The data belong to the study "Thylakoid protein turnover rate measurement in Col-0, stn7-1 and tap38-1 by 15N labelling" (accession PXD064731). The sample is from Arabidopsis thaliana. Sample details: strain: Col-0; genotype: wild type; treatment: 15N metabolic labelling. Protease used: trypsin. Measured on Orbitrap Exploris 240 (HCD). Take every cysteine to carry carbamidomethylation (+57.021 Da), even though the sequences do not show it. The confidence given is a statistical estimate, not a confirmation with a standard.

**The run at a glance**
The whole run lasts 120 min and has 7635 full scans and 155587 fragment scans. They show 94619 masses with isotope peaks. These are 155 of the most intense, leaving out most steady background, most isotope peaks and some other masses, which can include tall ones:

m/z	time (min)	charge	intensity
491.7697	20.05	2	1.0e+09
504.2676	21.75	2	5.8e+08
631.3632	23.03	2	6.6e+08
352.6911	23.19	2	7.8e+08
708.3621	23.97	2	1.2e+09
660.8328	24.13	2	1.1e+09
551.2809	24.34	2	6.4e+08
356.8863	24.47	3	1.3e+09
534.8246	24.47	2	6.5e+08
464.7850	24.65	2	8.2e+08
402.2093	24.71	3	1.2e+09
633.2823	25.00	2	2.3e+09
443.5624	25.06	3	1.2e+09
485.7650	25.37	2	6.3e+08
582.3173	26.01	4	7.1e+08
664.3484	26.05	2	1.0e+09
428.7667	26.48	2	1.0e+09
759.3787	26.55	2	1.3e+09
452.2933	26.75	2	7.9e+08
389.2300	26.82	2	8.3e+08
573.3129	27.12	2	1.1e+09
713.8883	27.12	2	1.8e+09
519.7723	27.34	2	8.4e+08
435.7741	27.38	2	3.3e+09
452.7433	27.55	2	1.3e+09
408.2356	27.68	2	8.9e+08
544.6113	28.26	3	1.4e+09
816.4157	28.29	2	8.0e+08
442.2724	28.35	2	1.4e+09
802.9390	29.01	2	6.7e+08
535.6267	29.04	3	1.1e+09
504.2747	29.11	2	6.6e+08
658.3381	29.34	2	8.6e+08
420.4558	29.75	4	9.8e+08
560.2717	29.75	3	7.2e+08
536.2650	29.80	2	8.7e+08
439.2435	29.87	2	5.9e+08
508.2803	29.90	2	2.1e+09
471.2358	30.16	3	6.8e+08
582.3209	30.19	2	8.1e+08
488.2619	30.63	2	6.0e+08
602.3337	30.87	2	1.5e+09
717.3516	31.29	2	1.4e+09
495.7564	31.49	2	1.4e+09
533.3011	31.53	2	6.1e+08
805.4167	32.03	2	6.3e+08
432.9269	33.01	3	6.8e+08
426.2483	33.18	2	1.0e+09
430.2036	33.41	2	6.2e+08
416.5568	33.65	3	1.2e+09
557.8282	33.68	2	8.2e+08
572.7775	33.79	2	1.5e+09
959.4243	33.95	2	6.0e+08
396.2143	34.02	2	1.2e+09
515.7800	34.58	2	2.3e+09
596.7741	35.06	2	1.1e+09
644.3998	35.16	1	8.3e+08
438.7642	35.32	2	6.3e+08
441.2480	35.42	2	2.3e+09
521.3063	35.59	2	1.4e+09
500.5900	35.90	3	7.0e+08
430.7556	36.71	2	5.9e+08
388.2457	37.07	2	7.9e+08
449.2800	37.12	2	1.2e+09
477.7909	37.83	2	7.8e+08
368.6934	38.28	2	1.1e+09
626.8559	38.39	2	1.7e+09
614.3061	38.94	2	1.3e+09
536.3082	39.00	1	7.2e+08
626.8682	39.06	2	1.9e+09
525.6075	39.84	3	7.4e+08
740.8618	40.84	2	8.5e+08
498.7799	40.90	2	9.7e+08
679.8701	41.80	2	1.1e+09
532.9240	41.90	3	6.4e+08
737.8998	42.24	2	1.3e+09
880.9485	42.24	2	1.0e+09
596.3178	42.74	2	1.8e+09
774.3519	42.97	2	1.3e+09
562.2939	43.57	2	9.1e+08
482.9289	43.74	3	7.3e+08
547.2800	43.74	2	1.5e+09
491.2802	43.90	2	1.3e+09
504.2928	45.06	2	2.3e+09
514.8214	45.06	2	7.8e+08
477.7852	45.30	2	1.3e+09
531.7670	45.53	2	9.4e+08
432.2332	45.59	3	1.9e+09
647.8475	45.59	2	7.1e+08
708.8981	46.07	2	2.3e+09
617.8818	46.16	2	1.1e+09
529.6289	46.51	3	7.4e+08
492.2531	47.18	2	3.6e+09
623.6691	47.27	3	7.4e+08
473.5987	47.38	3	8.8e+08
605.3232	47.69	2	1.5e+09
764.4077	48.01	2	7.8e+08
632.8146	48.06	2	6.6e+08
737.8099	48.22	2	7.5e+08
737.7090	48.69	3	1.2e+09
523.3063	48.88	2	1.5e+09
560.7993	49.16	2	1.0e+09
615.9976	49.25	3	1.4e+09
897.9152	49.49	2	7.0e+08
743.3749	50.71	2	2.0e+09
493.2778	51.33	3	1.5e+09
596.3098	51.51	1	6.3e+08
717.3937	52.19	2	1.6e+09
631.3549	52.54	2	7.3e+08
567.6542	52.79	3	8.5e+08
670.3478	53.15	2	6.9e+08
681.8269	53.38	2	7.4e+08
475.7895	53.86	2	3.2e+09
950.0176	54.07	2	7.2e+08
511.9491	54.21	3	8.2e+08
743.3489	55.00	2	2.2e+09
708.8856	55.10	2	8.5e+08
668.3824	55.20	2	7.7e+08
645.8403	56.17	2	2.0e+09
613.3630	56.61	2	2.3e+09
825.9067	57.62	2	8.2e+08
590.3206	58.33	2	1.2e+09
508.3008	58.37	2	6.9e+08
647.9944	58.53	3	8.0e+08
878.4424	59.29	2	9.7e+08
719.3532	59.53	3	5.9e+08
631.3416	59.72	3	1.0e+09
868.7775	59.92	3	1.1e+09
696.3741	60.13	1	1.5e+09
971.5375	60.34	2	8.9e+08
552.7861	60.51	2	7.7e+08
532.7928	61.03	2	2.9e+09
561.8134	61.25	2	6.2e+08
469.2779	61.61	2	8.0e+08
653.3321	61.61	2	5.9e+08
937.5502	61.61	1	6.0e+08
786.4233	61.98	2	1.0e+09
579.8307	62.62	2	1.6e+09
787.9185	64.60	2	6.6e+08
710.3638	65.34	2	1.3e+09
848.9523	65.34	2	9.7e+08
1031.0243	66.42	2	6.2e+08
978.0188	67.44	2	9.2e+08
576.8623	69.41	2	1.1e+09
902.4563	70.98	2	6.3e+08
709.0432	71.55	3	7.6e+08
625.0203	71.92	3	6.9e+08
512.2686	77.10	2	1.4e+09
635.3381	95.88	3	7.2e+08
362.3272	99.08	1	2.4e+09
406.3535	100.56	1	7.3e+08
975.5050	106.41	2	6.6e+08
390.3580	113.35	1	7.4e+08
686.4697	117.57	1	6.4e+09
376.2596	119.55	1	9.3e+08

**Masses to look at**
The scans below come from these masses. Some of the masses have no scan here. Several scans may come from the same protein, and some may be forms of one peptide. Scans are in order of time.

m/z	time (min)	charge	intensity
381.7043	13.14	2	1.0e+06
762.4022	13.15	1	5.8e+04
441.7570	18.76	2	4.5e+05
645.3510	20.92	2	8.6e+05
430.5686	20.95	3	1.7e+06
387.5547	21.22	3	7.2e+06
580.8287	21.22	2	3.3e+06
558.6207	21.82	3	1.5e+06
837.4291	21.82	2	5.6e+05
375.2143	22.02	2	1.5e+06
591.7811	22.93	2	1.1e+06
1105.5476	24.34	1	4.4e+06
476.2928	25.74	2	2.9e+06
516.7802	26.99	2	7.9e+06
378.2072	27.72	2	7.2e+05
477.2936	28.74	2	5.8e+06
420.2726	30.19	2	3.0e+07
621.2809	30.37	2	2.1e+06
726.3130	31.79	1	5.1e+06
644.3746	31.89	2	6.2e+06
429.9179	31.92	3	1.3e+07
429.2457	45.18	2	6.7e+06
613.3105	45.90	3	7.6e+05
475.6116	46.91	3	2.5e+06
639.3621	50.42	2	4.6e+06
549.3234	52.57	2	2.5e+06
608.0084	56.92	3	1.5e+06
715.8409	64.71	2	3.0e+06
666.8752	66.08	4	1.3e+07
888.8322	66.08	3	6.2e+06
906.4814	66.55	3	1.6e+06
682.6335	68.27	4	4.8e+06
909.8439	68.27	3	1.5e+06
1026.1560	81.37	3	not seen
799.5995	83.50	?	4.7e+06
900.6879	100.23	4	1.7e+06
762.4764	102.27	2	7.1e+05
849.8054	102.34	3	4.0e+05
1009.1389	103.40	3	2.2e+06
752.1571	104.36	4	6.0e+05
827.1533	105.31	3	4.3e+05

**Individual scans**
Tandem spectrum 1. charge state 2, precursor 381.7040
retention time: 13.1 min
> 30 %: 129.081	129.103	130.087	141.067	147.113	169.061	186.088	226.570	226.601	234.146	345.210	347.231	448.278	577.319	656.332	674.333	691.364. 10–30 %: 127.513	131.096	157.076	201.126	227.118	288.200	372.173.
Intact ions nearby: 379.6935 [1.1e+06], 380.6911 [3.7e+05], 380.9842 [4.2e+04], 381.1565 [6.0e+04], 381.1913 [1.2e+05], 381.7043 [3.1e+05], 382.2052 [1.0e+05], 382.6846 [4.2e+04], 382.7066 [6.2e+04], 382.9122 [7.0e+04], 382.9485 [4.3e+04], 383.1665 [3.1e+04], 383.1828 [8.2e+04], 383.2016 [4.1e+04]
Fragment assignments: 129.103 y1-H2O, 130.087 y1-NH3, 147.113 y1, 169.061 b2-NH3, 186.088 b2, 201.126 IS internal, 234.146 y2, 347.231 y3, 448.278 y4, 577.319 y5, 674.333 y6-NH3, 691.364 y6
Potential peptides:
- ANETISK (99%)

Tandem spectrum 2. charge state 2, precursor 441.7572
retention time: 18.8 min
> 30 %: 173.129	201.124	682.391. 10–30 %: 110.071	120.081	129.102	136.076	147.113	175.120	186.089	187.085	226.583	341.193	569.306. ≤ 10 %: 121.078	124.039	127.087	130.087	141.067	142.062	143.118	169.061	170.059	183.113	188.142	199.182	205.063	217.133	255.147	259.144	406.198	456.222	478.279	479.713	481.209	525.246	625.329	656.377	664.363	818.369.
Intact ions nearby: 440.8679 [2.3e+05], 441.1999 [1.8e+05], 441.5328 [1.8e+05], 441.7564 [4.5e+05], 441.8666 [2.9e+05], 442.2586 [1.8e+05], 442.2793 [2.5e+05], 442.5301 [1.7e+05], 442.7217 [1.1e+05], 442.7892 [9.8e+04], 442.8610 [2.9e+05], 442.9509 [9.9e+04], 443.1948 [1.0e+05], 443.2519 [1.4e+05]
Fragment assignments: 110.071 H immonium, 129.102 y1-H2O, 130.087 y1-NH3, 147.113 y1, 173.129 a2, 183.113 b2-H2O, 201.124 b2, 341.193 y3, 456.222 y4, 569.306 y5, 682.391 y6
Potential peptides:
- SIILDHGK (99%)

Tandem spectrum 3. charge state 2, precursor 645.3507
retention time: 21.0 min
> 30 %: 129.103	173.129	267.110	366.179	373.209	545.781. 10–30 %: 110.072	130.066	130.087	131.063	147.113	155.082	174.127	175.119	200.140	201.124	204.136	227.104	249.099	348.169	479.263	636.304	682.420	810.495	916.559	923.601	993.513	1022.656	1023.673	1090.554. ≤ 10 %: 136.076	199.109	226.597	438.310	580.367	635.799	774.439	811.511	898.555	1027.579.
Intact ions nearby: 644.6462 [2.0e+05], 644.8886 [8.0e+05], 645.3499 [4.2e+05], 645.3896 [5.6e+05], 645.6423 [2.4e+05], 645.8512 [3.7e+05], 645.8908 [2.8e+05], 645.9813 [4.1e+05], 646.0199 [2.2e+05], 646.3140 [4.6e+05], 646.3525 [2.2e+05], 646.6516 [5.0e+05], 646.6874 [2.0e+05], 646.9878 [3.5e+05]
Fragment assignments: 129.103 y1-H2O, 130.087 y1-NH3, 147.113 y1, 200.140 b2, 204.136 y2, 479.263 b9²⁺, 545.781 y10²⁺, 993.513 y9, 1090.554 y10
Potential peptides:
- KAPGLNTQFEGK (90%)

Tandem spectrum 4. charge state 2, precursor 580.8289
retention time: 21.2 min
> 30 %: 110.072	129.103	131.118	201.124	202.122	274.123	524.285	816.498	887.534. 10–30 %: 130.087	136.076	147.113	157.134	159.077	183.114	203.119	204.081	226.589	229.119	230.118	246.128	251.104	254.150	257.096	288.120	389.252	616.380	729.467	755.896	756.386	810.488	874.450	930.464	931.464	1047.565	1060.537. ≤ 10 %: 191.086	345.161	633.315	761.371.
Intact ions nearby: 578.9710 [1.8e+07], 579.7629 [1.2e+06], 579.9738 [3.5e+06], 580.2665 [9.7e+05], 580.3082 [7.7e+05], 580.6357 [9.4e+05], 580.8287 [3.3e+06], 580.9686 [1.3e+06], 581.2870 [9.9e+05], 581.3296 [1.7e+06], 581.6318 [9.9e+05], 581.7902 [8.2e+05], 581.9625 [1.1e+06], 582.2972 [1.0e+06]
Fragment assignments: 129.103 y1-H2O, 130.087 y1-NH3, 147.113 y1, 246.128 a2, 274.123 b2, 345.161 b3, 389.252 y3, 524.285 y9²⁺, 616.380 y5, 729.467 y6, 816.498 y7, 887.534 y8, 1047.565 y9
Potential peptides:
- LCASLNINKK (99%)

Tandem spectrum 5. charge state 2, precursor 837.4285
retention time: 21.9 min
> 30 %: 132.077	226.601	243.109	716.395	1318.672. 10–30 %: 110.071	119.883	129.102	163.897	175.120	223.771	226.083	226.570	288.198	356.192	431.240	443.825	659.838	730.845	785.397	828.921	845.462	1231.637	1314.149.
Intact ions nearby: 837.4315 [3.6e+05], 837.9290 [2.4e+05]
Fragment assignments: 175.120 y1, 226.083 b2-NH3, 243.109 b2, 356.192 b3, 431.240 y3, 659.838 y11²⁺, 716.395 y6, 828.921 precursor-NH3²⁺, 1231.637 y10, 1318.672 y11
Potential peptides:
- NQISEEEKATLQQR (90%)

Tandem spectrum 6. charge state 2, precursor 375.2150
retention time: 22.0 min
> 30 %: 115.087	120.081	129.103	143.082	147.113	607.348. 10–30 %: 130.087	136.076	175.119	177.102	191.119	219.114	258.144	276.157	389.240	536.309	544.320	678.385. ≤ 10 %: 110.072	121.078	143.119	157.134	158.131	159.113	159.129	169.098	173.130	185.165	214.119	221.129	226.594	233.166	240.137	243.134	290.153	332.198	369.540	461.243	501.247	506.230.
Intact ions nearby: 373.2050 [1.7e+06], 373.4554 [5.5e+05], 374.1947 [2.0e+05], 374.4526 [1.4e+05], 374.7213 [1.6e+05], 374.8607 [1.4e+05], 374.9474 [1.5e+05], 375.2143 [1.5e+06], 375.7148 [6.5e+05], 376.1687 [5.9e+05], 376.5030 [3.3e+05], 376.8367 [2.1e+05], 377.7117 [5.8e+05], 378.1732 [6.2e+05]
Fragment assignments: 115.087 a2, 120.081 F immonium, 129.103 y1-H2O, 130.087 y1-NH3, 143.082 b2, 147.113 y1, 191.119 AF-CO internal, 214.119 b3, 219.114 AF internal, 243.134 LE internal, 258.144 y2-H2O, 276.157 y2, 290.153 AAF internal, 332.198 AFL internal, 389.240 y3, 461.243 AFLE internal, 536.309 y4, 607.348 y5, 678.385 y6
Potential peptides:
- AAAFLEK (99%)

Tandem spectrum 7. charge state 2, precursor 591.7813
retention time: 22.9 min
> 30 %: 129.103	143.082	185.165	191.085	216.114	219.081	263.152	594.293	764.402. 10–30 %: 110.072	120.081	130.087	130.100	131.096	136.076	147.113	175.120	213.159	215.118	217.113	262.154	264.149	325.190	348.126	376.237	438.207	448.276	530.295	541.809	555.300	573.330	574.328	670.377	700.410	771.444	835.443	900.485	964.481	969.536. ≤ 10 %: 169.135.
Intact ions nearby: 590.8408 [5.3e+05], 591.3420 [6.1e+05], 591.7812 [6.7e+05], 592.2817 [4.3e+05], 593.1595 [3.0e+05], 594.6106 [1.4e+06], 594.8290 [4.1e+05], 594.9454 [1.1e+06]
Fragment assignments: 129.103 y1-H2O, 130.087 y1-NH3, 147.113 y1, 191.085 a2, 219.081 b2, 348.126 b3, 438.207 y4, 530.295 y6-CH4SO, 594.293 y6, 764.402 y8, 771.444 y9-CH4SO, 835.443 y9, 900.485 y10-CH4SO, 964.481 y10
Potential peptides:
- SMEAGIGVM[+15.9949]GSK (99%)

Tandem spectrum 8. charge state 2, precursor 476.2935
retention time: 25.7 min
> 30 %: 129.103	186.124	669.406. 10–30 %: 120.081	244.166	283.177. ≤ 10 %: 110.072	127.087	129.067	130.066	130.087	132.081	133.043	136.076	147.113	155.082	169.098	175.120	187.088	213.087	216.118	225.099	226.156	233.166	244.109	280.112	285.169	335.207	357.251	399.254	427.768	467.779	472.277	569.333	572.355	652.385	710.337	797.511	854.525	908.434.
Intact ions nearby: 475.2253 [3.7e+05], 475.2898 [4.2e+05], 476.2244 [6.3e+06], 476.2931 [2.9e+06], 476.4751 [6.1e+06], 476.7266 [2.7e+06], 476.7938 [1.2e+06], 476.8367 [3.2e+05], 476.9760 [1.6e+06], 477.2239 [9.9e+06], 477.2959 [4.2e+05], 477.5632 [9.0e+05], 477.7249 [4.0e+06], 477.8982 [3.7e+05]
Fragment assignments: 127.087 a2, 155.082 b2, 175.120 y1, 186.124 GK internal, 226.156 KP internal, 283.177 b3, 335.207 y6²⁺, 399.254 y7²⁺, 427.768 y8²⁺, 467.779 precursor-NH3²⁺, 572.355 y5, 652.385 y6-NH3, 669.406 y6, 854.525 y8
Potential peptides:
- PGKPGNLLR (99%)

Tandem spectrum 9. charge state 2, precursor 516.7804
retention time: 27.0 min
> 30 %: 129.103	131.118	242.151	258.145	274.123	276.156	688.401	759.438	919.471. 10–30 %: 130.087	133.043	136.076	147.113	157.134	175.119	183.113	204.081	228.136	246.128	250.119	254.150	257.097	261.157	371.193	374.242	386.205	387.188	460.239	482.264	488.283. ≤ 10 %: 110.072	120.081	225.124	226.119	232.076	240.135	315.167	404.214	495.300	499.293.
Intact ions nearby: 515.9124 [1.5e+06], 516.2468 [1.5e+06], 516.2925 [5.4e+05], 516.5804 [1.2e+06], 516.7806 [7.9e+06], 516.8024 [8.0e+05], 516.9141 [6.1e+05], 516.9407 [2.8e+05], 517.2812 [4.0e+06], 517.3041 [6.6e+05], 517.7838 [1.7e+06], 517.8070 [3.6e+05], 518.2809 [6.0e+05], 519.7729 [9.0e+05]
Relative to scan 4, the neutral mass is about 128.10 Da lighter. Shared peaks include scan 4's b2 and y1. Moved by the same mass: scan 4's y3 to 261.157 (y2 here), y5 to 488.283 (y4 here), y7 to 688.401 (y6 here), y8 to 759.438 (y7 here), y9 to 919.471 (y8 here).
Fragment assignments: 129.103 y1-H2O, 130.087 y1-NH3, 133.043 C(cam) immonium, 147.113 y1, 246.128 a2, 261.157 y2, 274.123 b2, 315.167 SLN internal, 374.242 y3, 386.205 ASLN internal, 460.239 y8²⁺, 488.283 y4, 688.401 y6, 759.438 y7, 919.471 y8
Potential peptides:
- LCASLNINK (99%)

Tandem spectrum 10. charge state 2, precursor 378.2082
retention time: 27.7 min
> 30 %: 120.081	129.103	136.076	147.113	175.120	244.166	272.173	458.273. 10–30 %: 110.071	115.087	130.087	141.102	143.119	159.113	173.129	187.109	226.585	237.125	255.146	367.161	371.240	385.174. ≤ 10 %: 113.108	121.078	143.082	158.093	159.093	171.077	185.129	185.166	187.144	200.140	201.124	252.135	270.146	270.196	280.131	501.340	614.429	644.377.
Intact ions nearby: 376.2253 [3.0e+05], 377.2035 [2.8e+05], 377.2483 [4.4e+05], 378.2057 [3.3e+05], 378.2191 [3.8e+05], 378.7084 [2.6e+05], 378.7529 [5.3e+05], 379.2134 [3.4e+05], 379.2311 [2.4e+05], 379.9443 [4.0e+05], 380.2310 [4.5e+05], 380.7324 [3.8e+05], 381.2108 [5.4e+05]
Fragment assignments: 158.093 y1-NH3, 159.113 SV-CO internal, 171.077 a2, 175.120 y1, 187.109 SV internal, 255.146 y2-NH3, 270.146 a3, 272.173 y2, 280.131 b3-H2O, 367.161 b4-H2O, 371.240 y3, 385.174 b4, 458.273 y4, 644.377 y6
Potential peptides:
- [-17.0265]-QSVSVPR (99%)

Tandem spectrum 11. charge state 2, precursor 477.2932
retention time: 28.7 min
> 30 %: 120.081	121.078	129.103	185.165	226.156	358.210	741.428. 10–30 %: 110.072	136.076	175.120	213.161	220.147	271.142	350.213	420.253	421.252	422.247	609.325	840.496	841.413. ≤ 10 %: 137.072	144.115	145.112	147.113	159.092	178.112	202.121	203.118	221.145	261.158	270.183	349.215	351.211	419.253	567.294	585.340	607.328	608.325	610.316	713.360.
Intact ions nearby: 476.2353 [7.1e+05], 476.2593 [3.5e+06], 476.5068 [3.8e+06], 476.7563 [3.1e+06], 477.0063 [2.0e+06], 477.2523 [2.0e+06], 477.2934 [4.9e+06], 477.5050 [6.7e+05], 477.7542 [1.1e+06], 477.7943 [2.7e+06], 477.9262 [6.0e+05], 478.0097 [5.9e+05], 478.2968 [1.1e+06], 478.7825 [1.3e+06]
Fragment assignments: 185.165 a2, 213.161 b2, 261.158 y2, 270.183 b3, 271.142 GVN internal, 358.210 y3, 585.340 y5, 741.428 y7, 840.496 y8
Potential peptides:
- IVGVNIPKN (99%)

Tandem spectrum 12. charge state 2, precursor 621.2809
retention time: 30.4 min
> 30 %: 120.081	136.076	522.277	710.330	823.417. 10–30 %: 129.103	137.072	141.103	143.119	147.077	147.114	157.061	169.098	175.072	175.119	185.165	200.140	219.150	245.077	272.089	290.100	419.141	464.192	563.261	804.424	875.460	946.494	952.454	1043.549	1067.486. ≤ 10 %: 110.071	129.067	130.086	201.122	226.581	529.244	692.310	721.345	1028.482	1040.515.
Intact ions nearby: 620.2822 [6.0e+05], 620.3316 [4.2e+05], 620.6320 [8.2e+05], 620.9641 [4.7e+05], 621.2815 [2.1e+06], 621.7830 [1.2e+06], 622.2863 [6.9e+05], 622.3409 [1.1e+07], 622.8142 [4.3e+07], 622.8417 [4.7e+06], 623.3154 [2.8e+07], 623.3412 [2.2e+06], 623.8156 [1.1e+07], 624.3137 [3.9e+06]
Fragment assignments: 120.081 F immonium, 147.077 a2, 157.061 b2-H2O, 175.072 b2, 175.119 y1, 245.077 DE internal, 272.089 b3-H2O, 290.100 b3, 419.141 b4, 464.192 y3, 563.261 y4, 710.330 y5, 823.417 y6, 952.454 y7, 1067.486 y8
Potential peptides:
- SSDEIFVCER (99%)

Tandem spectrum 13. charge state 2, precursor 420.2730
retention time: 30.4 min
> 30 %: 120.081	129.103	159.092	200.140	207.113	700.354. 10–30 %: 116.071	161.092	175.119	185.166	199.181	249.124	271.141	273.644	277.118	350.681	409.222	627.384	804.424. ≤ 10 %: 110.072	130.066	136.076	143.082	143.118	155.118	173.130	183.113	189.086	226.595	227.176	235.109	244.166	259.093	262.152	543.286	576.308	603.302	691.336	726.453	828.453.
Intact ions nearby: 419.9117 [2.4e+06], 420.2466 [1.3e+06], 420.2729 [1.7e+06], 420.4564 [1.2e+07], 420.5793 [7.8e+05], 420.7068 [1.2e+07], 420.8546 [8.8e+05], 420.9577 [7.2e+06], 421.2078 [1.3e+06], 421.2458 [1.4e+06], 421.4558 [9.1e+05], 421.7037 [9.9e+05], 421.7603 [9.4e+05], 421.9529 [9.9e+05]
Against scan 11, this peptide measures about 114.04 Da lighter. Moved by the same mass: that scan's y3 to 244.166 (y2 here), y7 to 627.384 (y6 here), y8 to 726.453 (y7 here).
Fragment assignments: 129.103 y1-H2O, 185.166 a2, 244.166 y2, 627.384 y6, 726.453 y7
Potential peptides:
- IVGVNIPK (90%)
Probable second peptide in the scan: TSFEEWAKPGHFSR (4+, m/z 420.46): 175.119 y1, 189.086 b2, 262.152 y2, 409.222 y3, 603.302 y5, 700.354 y6, 828.453 y7

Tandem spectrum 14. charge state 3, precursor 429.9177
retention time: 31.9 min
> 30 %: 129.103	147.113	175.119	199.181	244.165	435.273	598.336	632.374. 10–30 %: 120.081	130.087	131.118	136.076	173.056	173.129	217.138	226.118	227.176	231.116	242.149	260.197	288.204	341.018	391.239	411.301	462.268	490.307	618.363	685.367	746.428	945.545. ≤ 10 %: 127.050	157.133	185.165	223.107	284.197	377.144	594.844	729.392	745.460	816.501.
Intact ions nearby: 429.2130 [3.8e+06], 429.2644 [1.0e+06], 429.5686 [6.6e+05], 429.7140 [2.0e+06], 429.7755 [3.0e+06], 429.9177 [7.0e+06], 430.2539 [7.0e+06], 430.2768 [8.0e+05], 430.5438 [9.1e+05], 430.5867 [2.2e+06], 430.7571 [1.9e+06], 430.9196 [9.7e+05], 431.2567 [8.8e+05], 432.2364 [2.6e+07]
Fragment assignments: 129.103 y1-H2O, 130.087 y1-NH3, 147.113 y1, 260.197 y2, 391.239 y3, 490.307 y4, 594.844 y10²⁺, 816.501 y7, 945.545 y8
Potential peptides:
- VDKELNVVMIK (99%)

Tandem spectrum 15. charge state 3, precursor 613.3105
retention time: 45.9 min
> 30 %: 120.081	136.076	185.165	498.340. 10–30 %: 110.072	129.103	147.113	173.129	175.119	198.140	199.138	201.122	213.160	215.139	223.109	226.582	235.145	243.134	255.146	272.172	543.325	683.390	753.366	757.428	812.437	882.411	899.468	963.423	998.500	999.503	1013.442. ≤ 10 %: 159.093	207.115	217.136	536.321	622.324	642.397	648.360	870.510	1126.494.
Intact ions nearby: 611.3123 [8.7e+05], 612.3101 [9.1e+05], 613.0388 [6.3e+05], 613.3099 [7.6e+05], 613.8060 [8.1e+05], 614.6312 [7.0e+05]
Fragment assignments: 110.072 H immonium, 120.081 F immonium, 129.103 y1-H2O, 136.076 Y immonium, 147.113 y1, 159.093 y3-H2O²⁺, 648.360 y6
Potential peptides:
- IHREYDDFIAELTSK via the M+1 peak (55%)

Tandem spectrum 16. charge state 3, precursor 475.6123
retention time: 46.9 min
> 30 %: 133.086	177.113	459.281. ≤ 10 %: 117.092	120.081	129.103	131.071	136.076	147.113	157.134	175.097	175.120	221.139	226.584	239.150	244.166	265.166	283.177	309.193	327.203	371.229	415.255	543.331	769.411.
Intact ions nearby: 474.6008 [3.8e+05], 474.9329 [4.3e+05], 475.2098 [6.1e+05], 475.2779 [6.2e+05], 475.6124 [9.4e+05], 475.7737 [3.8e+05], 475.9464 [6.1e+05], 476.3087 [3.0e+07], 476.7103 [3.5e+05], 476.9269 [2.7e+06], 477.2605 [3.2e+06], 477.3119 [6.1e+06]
Fragment assignments: 120.081 F immonium, 129.103 y1-H2O, 147.113 y1, 543.331 b5, 769.411 y7
Potential peptides:
- KLFPGLSSSITFK (90%)

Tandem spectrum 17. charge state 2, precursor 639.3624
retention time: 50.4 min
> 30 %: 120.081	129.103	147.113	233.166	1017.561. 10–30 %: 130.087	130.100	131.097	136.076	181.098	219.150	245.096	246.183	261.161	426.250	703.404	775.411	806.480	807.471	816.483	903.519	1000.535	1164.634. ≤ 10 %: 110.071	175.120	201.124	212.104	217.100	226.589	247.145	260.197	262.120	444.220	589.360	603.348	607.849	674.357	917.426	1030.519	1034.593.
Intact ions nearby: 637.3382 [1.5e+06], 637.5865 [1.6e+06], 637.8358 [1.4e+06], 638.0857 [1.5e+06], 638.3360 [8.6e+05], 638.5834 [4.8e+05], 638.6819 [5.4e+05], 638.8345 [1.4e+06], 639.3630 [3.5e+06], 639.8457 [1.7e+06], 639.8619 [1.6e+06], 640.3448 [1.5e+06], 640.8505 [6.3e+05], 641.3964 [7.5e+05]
Fragment assignments: 120.081 F immonium, 129.103 y1-H2O, 130.087 y1-NH3, 147.113 y1, 201.124 SL internal, 233.166 a2, 260.197 y2, 261.161 b2, 262.120 FN internal, 444.220 b4-H2O, 589.360 y5, 703.404 y6, 816.483 y7, 903.519 y8, 1000.535 y9-NH3, 1017.561 y9, 1164.634 y10
Potential peptides:
- IFNSLNSLELK (99%)

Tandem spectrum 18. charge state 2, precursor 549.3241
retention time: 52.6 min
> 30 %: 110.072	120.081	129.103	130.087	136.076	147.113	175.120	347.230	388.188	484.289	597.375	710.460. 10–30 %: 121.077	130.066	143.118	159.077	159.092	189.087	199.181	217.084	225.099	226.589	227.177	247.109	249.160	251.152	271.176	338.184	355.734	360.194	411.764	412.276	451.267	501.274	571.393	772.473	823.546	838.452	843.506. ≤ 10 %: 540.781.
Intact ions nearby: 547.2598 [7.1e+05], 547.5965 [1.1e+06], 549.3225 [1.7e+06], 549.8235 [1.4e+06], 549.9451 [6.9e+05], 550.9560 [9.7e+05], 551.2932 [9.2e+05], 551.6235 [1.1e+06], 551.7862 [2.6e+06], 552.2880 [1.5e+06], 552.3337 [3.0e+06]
Fragment assignments: 110.072 H immonium, 129.103 y1-H2O, 130.087 y1-NH3, 136.076 Y immonium, 147.113 y1, 199.181 IL-CO internal, 225.099 HS internal, 227.177 IL internal, 247.109 a2, 251.152 LH internal, 338.184 LHS internal, 347.230 y3, 355.734 y6²⁺, 360.194 a3, 388.188 b3, 412.276 y7²⁺, 451.267 LLHS internal, 484.289 y4, 501.274 b4, 597.375 y5, 710.460 y6, 823.546 y7, 838.452 b7
Potential peptides:
- [-17.0265]-QYILLHSLK (99%)

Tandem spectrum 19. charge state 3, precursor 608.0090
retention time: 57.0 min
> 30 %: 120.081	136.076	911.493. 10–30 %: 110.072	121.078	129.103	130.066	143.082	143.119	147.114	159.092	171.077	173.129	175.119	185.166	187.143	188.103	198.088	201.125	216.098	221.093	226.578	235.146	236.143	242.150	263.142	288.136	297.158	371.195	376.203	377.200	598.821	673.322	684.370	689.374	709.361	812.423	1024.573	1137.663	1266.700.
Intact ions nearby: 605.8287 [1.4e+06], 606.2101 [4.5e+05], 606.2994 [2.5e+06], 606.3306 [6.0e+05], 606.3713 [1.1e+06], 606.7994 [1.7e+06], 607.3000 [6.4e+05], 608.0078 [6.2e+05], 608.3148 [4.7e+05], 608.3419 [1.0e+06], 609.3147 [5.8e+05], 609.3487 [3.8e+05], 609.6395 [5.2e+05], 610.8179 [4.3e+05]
Fragment assignments: 110.072 H immonium, 175.119 y1, 188.103 a2, 198.088 b2-H2O, 216.098 b2, 297.158 b3-H2O, 371.195 LQE internal, 684.370 y5, 689.374 y11-NH3²⁺, 812.423 y6, 911.493 y7, 1024.573 y8, 1137.663 y9, 1266.700 b11
Potential peptides:
- NTVLQELIVQQHLMR (99%)

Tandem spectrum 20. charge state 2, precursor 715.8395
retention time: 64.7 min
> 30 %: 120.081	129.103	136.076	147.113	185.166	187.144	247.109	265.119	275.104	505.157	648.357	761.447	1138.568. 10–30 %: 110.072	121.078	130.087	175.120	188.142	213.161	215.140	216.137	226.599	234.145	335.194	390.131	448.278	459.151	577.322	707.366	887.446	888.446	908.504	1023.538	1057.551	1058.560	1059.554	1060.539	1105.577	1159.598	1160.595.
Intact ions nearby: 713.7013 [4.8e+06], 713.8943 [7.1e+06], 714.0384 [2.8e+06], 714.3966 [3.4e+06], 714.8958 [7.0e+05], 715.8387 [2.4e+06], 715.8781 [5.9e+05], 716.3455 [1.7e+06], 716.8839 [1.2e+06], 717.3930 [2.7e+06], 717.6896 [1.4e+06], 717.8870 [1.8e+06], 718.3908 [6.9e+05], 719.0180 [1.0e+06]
Fragment assignments: 120.081 F immonium, 129.103 y1-H2O, 130.087 y1-NH3, 136.076 Y immonium, 147.113 y1, 187.144 LT-CO internal, 215.140 LT internal, 216.137 y2-H2O, 234.145 y2, 265.119 a2, 275.104 b2-H2O, 335.194 y3, 390.131 b3-H2O, 448.278 y4, 505.157 b4-H2O, 577.322 y5, 648.357 y6, 761.447 y7, 908.504 y8, 1023.538 y9, 1138.568 y10
Potential peptides:
- EYDDFIAELTSK (99%)

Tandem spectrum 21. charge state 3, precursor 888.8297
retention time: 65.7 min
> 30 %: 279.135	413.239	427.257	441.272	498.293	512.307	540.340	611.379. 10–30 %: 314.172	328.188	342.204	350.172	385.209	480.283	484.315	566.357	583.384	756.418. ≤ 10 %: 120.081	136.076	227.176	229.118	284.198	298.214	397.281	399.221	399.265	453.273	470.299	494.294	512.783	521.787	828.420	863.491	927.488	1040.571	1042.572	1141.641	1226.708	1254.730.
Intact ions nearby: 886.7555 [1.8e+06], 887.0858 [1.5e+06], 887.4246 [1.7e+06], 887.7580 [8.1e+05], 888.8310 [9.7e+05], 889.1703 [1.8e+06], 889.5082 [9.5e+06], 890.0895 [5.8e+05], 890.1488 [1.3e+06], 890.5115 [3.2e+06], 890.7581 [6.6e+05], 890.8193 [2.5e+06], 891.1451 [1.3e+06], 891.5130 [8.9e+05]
Fragment assignments: 136.076 Y immonium, 512.783 b9-H2O²⁺, 521.787 b9²⁺, 756.418 b13²⁺, 828.420 y6, 863.491 y7-CH4SO, 927.488 y7, 1040.571 y8, 1042.572 b9, 1141.641 b10, 1254.730 b11
Potential peptides:
- RPIPSIYNTVLQELIVQQHLM[+15.9949]R (90%)

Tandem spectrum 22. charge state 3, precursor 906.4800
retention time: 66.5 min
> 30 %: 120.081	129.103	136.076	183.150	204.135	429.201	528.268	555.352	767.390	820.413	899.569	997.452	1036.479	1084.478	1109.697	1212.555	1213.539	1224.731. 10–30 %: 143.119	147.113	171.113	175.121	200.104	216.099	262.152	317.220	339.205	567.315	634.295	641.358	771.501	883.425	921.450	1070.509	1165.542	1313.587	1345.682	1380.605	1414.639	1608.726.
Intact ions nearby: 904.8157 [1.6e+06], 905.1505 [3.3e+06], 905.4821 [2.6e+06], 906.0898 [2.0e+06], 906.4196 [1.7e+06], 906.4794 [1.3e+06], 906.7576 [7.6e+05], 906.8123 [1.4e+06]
Fragment assignments: 129.103 y1-H2O, 147.113 y1, 204.135 y2, 317.220 y3, 339.205 PIQ internal, 555.352 y10²⁺, 567.315 PIQVE internal, 634.295 b6, 771.501 y7, 820.413 b8, 899.569 y8, 921.450 b9, 1036.479 b10, 1109.697 y10, 1165.542 b11, 1224.731 y11, 1380.605 b13, 1608.726 b15
Potential peptides:
- KTSTTDSVTDETNLDPIQVELLLGK (99%)

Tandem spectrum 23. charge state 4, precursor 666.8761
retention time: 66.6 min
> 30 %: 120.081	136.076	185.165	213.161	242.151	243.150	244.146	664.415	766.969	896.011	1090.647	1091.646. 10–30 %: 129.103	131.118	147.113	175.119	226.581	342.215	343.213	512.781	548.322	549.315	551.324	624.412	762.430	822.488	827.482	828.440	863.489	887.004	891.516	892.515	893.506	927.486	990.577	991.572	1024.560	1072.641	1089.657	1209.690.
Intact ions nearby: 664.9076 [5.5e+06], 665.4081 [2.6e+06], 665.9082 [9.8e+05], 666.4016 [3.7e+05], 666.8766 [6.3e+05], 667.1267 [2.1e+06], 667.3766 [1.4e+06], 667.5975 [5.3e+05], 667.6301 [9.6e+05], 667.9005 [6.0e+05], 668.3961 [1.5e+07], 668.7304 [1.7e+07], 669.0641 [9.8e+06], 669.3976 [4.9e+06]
Fragment assignments: 136.076 Y immonium, 175.119 y1, 512.781 b9-H2O²⁺, 551.324 b5, 664.415 b6, 762.430 y12²⁺, 827.482 b7, 863.489 y7-CH4SO, 927.486 y7, 1024.560 b9-H2O, 1089.657 y9-CH4SO
Potential peptides:
- RPIPSIYNTVLQELIVQQHLM[+15.9949]R (90%)

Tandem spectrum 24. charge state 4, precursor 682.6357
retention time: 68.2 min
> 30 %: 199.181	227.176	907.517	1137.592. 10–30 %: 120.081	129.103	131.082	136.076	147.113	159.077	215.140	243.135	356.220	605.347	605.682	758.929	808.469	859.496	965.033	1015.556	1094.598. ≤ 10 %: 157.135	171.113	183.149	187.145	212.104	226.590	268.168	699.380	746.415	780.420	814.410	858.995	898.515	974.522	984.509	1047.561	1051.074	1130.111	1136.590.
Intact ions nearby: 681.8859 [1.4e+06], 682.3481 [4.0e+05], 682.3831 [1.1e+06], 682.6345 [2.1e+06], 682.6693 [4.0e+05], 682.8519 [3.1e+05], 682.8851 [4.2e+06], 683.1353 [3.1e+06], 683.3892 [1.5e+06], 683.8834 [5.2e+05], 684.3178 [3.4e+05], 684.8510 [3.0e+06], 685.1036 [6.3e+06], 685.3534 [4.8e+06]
Fragment assignments: 129.103 y1-H2O, 131.082 AS-CO internal, 147.113 y1, 159.077 AS internal, 199.181 a2, 215.140 LE-CO internal, 227.176 b2, 243.135 LE internal, 356.220 b3, 605.347 y16³⁺, 605.682 y16³⁺ 13C, 758.929 y13²⁺, 808.469 y14²⁺, 858.995 y15²⁺, 859.496 y15²⁺ 13C, 898.515 y16-H2O²⁺, 907.517 y16²⁺, 965.033 y17²⁺, 1015.556 y18²⁺, 1047.561 y9, 1051.074 y19²⁺, 1094.598 y20²⁺, 1130.111 y21²⁺
Potential peptides:
- LLELASATDPTVLDKLCASLNINKK (99%)

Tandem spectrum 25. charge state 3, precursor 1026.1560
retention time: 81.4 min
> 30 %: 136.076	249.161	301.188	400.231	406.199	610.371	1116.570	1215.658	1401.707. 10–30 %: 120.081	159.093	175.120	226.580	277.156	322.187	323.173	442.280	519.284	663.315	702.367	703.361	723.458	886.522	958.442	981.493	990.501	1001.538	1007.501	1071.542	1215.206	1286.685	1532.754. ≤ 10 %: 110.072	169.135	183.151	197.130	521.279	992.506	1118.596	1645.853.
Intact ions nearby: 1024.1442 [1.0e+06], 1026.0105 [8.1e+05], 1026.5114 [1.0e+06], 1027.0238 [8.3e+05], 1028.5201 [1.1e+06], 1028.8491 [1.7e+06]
Fragment assignments: 110.072 H immonium, 120.081 F immonium, 136.076 Y immonium, 159.093 W immonium, 175.120 y1, 322.187 y2, 663.315 y5, 958.442 y8, 1071.542 y9
Potential peptides:
- AYSDWGHISDAIAVYDQLISAHPEDFR (60%)

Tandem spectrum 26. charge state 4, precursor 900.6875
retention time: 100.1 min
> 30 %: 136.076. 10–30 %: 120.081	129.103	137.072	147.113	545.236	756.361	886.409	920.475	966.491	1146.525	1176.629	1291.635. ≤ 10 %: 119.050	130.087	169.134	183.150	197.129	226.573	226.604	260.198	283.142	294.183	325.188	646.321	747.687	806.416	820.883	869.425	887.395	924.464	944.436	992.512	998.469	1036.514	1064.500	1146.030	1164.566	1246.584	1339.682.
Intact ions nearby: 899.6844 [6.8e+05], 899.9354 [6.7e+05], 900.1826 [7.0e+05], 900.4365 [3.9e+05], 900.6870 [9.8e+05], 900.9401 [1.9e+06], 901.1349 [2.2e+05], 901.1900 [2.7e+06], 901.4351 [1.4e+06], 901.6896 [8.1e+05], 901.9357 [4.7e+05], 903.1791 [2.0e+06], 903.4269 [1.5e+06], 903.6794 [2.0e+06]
Fragment assignments: 120.081 F immonium, 129.103 y1-H2O, 130.087 y1-NH3, 136.076 Y immonium, 147.113 y1, 169.134 PV-CO internal, 197.129 PV internal, 294.183 y2, 646.321 y11²⁺, 756.361 y13²⁺, 806.416 b7, 820.883 y14²⁺, 886.409 y15²⁺, 992.512 y8, 998.469 y17-NH3²⁺, 1064.500 y18²⁺, 1146.030 y19²⁺, 1146.525 y19²⁺ 13C, 1291.635 y11
Potential peptides:
- YDPVFALGFVTVYDQLMEGYPSDQDRDAIFK (90%)

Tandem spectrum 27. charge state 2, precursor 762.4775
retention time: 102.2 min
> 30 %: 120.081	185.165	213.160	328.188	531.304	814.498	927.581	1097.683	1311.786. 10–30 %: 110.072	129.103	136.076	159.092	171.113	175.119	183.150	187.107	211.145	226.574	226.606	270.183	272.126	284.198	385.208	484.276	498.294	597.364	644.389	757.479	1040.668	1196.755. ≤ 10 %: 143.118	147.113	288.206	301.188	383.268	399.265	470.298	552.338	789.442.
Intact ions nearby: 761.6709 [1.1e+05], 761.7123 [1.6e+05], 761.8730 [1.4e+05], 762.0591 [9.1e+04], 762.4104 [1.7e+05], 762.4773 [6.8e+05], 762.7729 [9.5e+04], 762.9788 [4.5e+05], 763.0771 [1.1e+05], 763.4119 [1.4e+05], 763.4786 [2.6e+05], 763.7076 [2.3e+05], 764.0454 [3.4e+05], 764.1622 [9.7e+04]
Fragment assignments: 143.118 GL-CO internal, 159.092 W immonium, 171.113 GL internal, 175.119 y1, 185.165 a2, 213.160 b2, 270.183 VGL internal, 272.126 DVG internal, 284.198 GLL internal, 288.206 y2, 328.188 b3, 383.268 VGLL internal, 385.208 LDVG internal, 484.276 b5, 531.304 y4, 597.364 b6, 644.389 y5, 757.479 y6, 814.498 y7, 927.581 y8, 1040.668 y9, 1097.683 y10, 1196.755 y11, 1311.786 y12
Potential peptides:
- VLDVGLLGLLGWLR (99%)

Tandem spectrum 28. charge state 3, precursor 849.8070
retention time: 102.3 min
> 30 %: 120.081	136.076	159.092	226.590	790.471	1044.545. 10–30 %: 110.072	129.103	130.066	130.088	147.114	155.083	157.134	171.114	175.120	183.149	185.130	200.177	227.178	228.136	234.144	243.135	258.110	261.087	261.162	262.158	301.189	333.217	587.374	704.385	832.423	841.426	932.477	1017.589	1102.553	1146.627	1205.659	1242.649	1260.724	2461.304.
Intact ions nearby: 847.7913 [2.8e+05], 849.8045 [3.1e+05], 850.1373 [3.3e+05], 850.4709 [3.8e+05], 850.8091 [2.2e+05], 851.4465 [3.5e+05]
Fragment assignments: 129.103 y1-H2O, 130.088 y1-NH3, 147.114 y1, 157.134 a2, 185.130 b2, 234.144 y2, 333.217 y3, 790.471 y8, 1017.589 y10, 1044.545 b10, 1146.627 y11
Potential peptides:
- ALLGSMTEQIMLLENIGTSVLVSK (90%)

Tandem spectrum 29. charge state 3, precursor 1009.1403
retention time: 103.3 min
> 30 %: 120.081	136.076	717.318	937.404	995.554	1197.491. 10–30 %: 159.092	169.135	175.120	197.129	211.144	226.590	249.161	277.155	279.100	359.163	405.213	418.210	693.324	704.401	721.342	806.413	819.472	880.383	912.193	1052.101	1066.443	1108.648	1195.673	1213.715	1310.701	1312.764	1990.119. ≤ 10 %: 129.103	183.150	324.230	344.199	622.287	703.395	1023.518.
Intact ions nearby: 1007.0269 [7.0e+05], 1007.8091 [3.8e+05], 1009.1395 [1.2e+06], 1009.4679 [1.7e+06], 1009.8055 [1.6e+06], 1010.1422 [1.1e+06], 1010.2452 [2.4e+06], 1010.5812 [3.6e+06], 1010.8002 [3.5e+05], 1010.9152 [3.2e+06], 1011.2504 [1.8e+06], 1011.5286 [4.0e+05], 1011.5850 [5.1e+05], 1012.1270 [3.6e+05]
Against scan 26, this peptide measures about 574.32 Da lighter. Recurring here: scan 26's b7. Moved by the same mass, divided by the ion's charge: that scan's y11 to 717.318 (y6 here), y11²⁺ to 359.163 (y6²⁺ here).
Fragment assignments: 120.081 F immonium, 136.076 Y immonium, 169.135 PV-CO internal, 175.120 y1, 197.129 PV internal, 279.100 b2, 344.199 PVF internal, 359.163 y6²⁺, 405.213 GFVT internal, 418.210 y3, 622.287 b5, 693.324 b6, 717.318 y6, 806.413 b7, 880.383 y7, 937.404 y8, 1066.443 y9, 1197.491 y10
Potential peptides:
- YDPVFALGFVTVYDQLMEGYPSDQDR (90%)

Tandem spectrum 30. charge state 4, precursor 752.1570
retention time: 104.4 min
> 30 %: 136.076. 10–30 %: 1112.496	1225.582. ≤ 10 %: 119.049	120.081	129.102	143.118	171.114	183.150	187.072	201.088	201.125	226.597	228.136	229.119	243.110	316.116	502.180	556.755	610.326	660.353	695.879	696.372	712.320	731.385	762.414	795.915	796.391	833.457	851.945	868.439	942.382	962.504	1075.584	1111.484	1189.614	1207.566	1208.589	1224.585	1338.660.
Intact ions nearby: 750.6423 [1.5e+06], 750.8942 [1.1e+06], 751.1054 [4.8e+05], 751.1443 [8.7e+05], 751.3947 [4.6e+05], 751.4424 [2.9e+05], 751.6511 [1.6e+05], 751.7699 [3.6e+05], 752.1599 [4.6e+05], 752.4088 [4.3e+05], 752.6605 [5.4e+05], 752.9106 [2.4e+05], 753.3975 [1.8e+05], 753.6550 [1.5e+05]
Fragment assignments: 136.076 Y immonium, 143.118 GL-CO internal, 171.114 GL internal, 201.088 EA internal, 201.125 LS internal, 228.136 LN internal, 229.119 DL internal, 243.110 b2, 660.353 b12²⁺, 695.879 b13²⁺, 731.385 b14²⁺, 762.414 y6, 795.915 b15²⁺, 833.457 y7, 962.504 y8, 1075.584 y9, 1189.614 y10
Potential peptides:
- NQLSDLHGLLVEAAEILNIEAPDLYVR (90%)

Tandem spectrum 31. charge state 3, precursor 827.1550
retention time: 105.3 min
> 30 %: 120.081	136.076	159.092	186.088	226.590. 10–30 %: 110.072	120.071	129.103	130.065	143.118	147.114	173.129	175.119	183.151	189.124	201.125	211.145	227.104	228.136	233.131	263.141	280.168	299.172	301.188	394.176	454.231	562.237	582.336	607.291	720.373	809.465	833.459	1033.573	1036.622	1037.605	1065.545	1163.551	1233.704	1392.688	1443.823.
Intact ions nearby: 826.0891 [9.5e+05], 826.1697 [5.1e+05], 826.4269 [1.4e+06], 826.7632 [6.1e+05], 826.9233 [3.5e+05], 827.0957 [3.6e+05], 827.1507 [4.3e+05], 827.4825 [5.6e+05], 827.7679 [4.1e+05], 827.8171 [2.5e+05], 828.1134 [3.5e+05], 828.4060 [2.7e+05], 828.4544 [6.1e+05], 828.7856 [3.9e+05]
Fragment assignments: 129.103 y1-H2O, 147.114 y1, 186.088 b2, 299.172 b3, 394.176 y3, 607.291 y5, 720.373 y6, 833.459 y7, 1033.573 y9, 1036.622 b10, 1233.704 y11, 1443.823 y13
Potential peptides:
- ANILGINLNIPLSLSLLLNVCSK (45%)
- ANILGINLNLPISLSLLLNVCSK (45%)

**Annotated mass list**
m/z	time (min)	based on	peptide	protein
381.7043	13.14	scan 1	ANETISK	THF1
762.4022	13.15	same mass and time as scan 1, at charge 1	ANETISK	THF1
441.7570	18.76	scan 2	SIILDHGK	CRTISO
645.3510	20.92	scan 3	KAPGLNTQFEGK	Tetratricopeptide repeat (TPR)-like superfamily protein (F4IBX5)
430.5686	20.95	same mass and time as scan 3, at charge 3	KAPGLNTQFEGK	Tetratricopeptide repeat (TPR)-like superfamily protein (F4IBX5)
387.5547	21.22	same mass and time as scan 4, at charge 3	LCASLNINKK	THF1
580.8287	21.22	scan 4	LCASLNINKK	THF1
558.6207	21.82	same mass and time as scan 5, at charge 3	NQISEEEKATLQQR	Tetratricopeptide repeat (TPR)-like superfamily protein (F4IBX5)
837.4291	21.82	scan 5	NQISEEEKATLQQR	Tetratricopeptide repeat (TPR)-like superfamily protein (F4IBX5)
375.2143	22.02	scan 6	AAAFLEK	Tetratricopeptide repeat (TPR)-like superfamily protein (F4IBX5)
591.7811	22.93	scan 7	SMEAGIGVM[+15.9949]GSK	RPL3A
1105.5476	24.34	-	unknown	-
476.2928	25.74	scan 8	PGKPGNLLR	RPL3A
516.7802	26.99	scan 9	LCASLNINK	THF1
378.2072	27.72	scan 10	[-17.0265]-QSVSVPR	Tetratricopeptide repeat (TPR)-like superfamily protein (F4IBX5)
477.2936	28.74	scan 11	IVGVNIPKN	RPL3A
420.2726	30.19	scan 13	IVGVNIPK	RPL3A
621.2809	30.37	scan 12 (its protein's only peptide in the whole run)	SSDEIFVCER	At5g64816 (rests on one peptide)
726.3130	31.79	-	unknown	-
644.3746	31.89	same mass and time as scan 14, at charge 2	VDKELNVVMIK	RPL3A
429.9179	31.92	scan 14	VDKELNVVMIK	RPL3A
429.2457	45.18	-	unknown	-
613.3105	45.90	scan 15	IHREYDDFIAELTSK via the M+1 peak (uncertain)	CRTISO, if the peptide is right
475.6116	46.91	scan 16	KLFPGLSSSITFK	CRTISO
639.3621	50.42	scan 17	IFNSLNSLELK	CRTISO
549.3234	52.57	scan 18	[-17.0265]-QYILLHSLK	CAND1
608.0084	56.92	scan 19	NTVLQELIVQQHLMR	THF1
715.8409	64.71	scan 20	EYDDFIAELTSK	CRTISO
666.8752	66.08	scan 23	RPIPSIYNTVLQELIVQQHLM[+15.9949]R	THF1
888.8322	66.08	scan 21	RPIPSIYNTVLQELIVQQHLM[+15.9949]R	THF1
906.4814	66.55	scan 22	KTSTTDSVTDETNLDPIQVELLLGK	Tetratricopeptide repeat (TPR)-like superfamily protein (F4IBX5)
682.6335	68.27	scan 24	LLELASATDPTVLDKLCASLNINKK	THF1
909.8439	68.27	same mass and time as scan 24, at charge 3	LLELASATDPTVLDKLCASLNINKK	THF1
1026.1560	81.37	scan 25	AYSDWGHISDAIAVYDQLISAHPEDFR (uncertain)	Tetratricopeptide repeat (TPR)-like superfamily protein (F4IBX5), if the peptide is right
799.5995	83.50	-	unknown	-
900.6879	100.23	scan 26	YDPVFALGFVTVYDQLMEGYPSDQDRDAIFK	THF1
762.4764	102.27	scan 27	VLDVGLLGLLGWLR	CRTISO
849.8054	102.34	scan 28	ALLGSMTEQIMLLENIGTSVLVSK	PGM48
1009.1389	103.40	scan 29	YDPVFALGFVTVYDQLMEGYPSDQDR	THF1
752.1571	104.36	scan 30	NQLSDLHGLLVEAAEILNIEAPDLYVR	PGM48
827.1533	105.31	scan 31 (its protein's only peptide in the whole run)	ANILGINLNIPLSLSLLLNVCSK (I or L uncertain)	At1g62510 (Q9SXE6) (rests on one peptide)

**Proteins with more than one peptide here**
- Scans 1, 4, 9, 19, 21, 23, 24, 26 and 29: 8 peptides of Protein THYLAKOID FORMATION 1, chloroplastic (THF1, Q9SKT0). These scans cover residues 80-101, 108-138, 210-234 and 277-283 of its 300 residues.
- Scans 2, 16, 17, 20 and 27: 5 peptides of Prolycopene isomerase, chloroplastic (CRTISO, Q9M9Y8). These scans cover residues 180-191, 209-219, 331-338, 485-497 and 579-592 of its 595 residues. Scan 15 may belong here too.
- Scans 3, 5, 6, 10 and 22: 5 peptides of Tetratricopeptide repeat (TPR)-like superfamily protein (At1g78915, F4IBX5). These scans cover residues 53-71, 180-193, 227-233 and 311-335 of its 405 residues. Scan 25 may belong here too.
- Scans 7, 8, 11, 13 and 14: 5 peptides of Large ribosomal subunit protein uL3c (RPL3A, Q9SKX4). These scans cover residues 51-62, 235-245, 249-257 and 263-271 of its 271 residues.
- Scans 28 and 30: 2 peptides of Plastoglobule-localized metallopeptidase 48, chloroplastic (PGM48, Q9LSC4). These scans cover residues 101-151 of its 344 residues.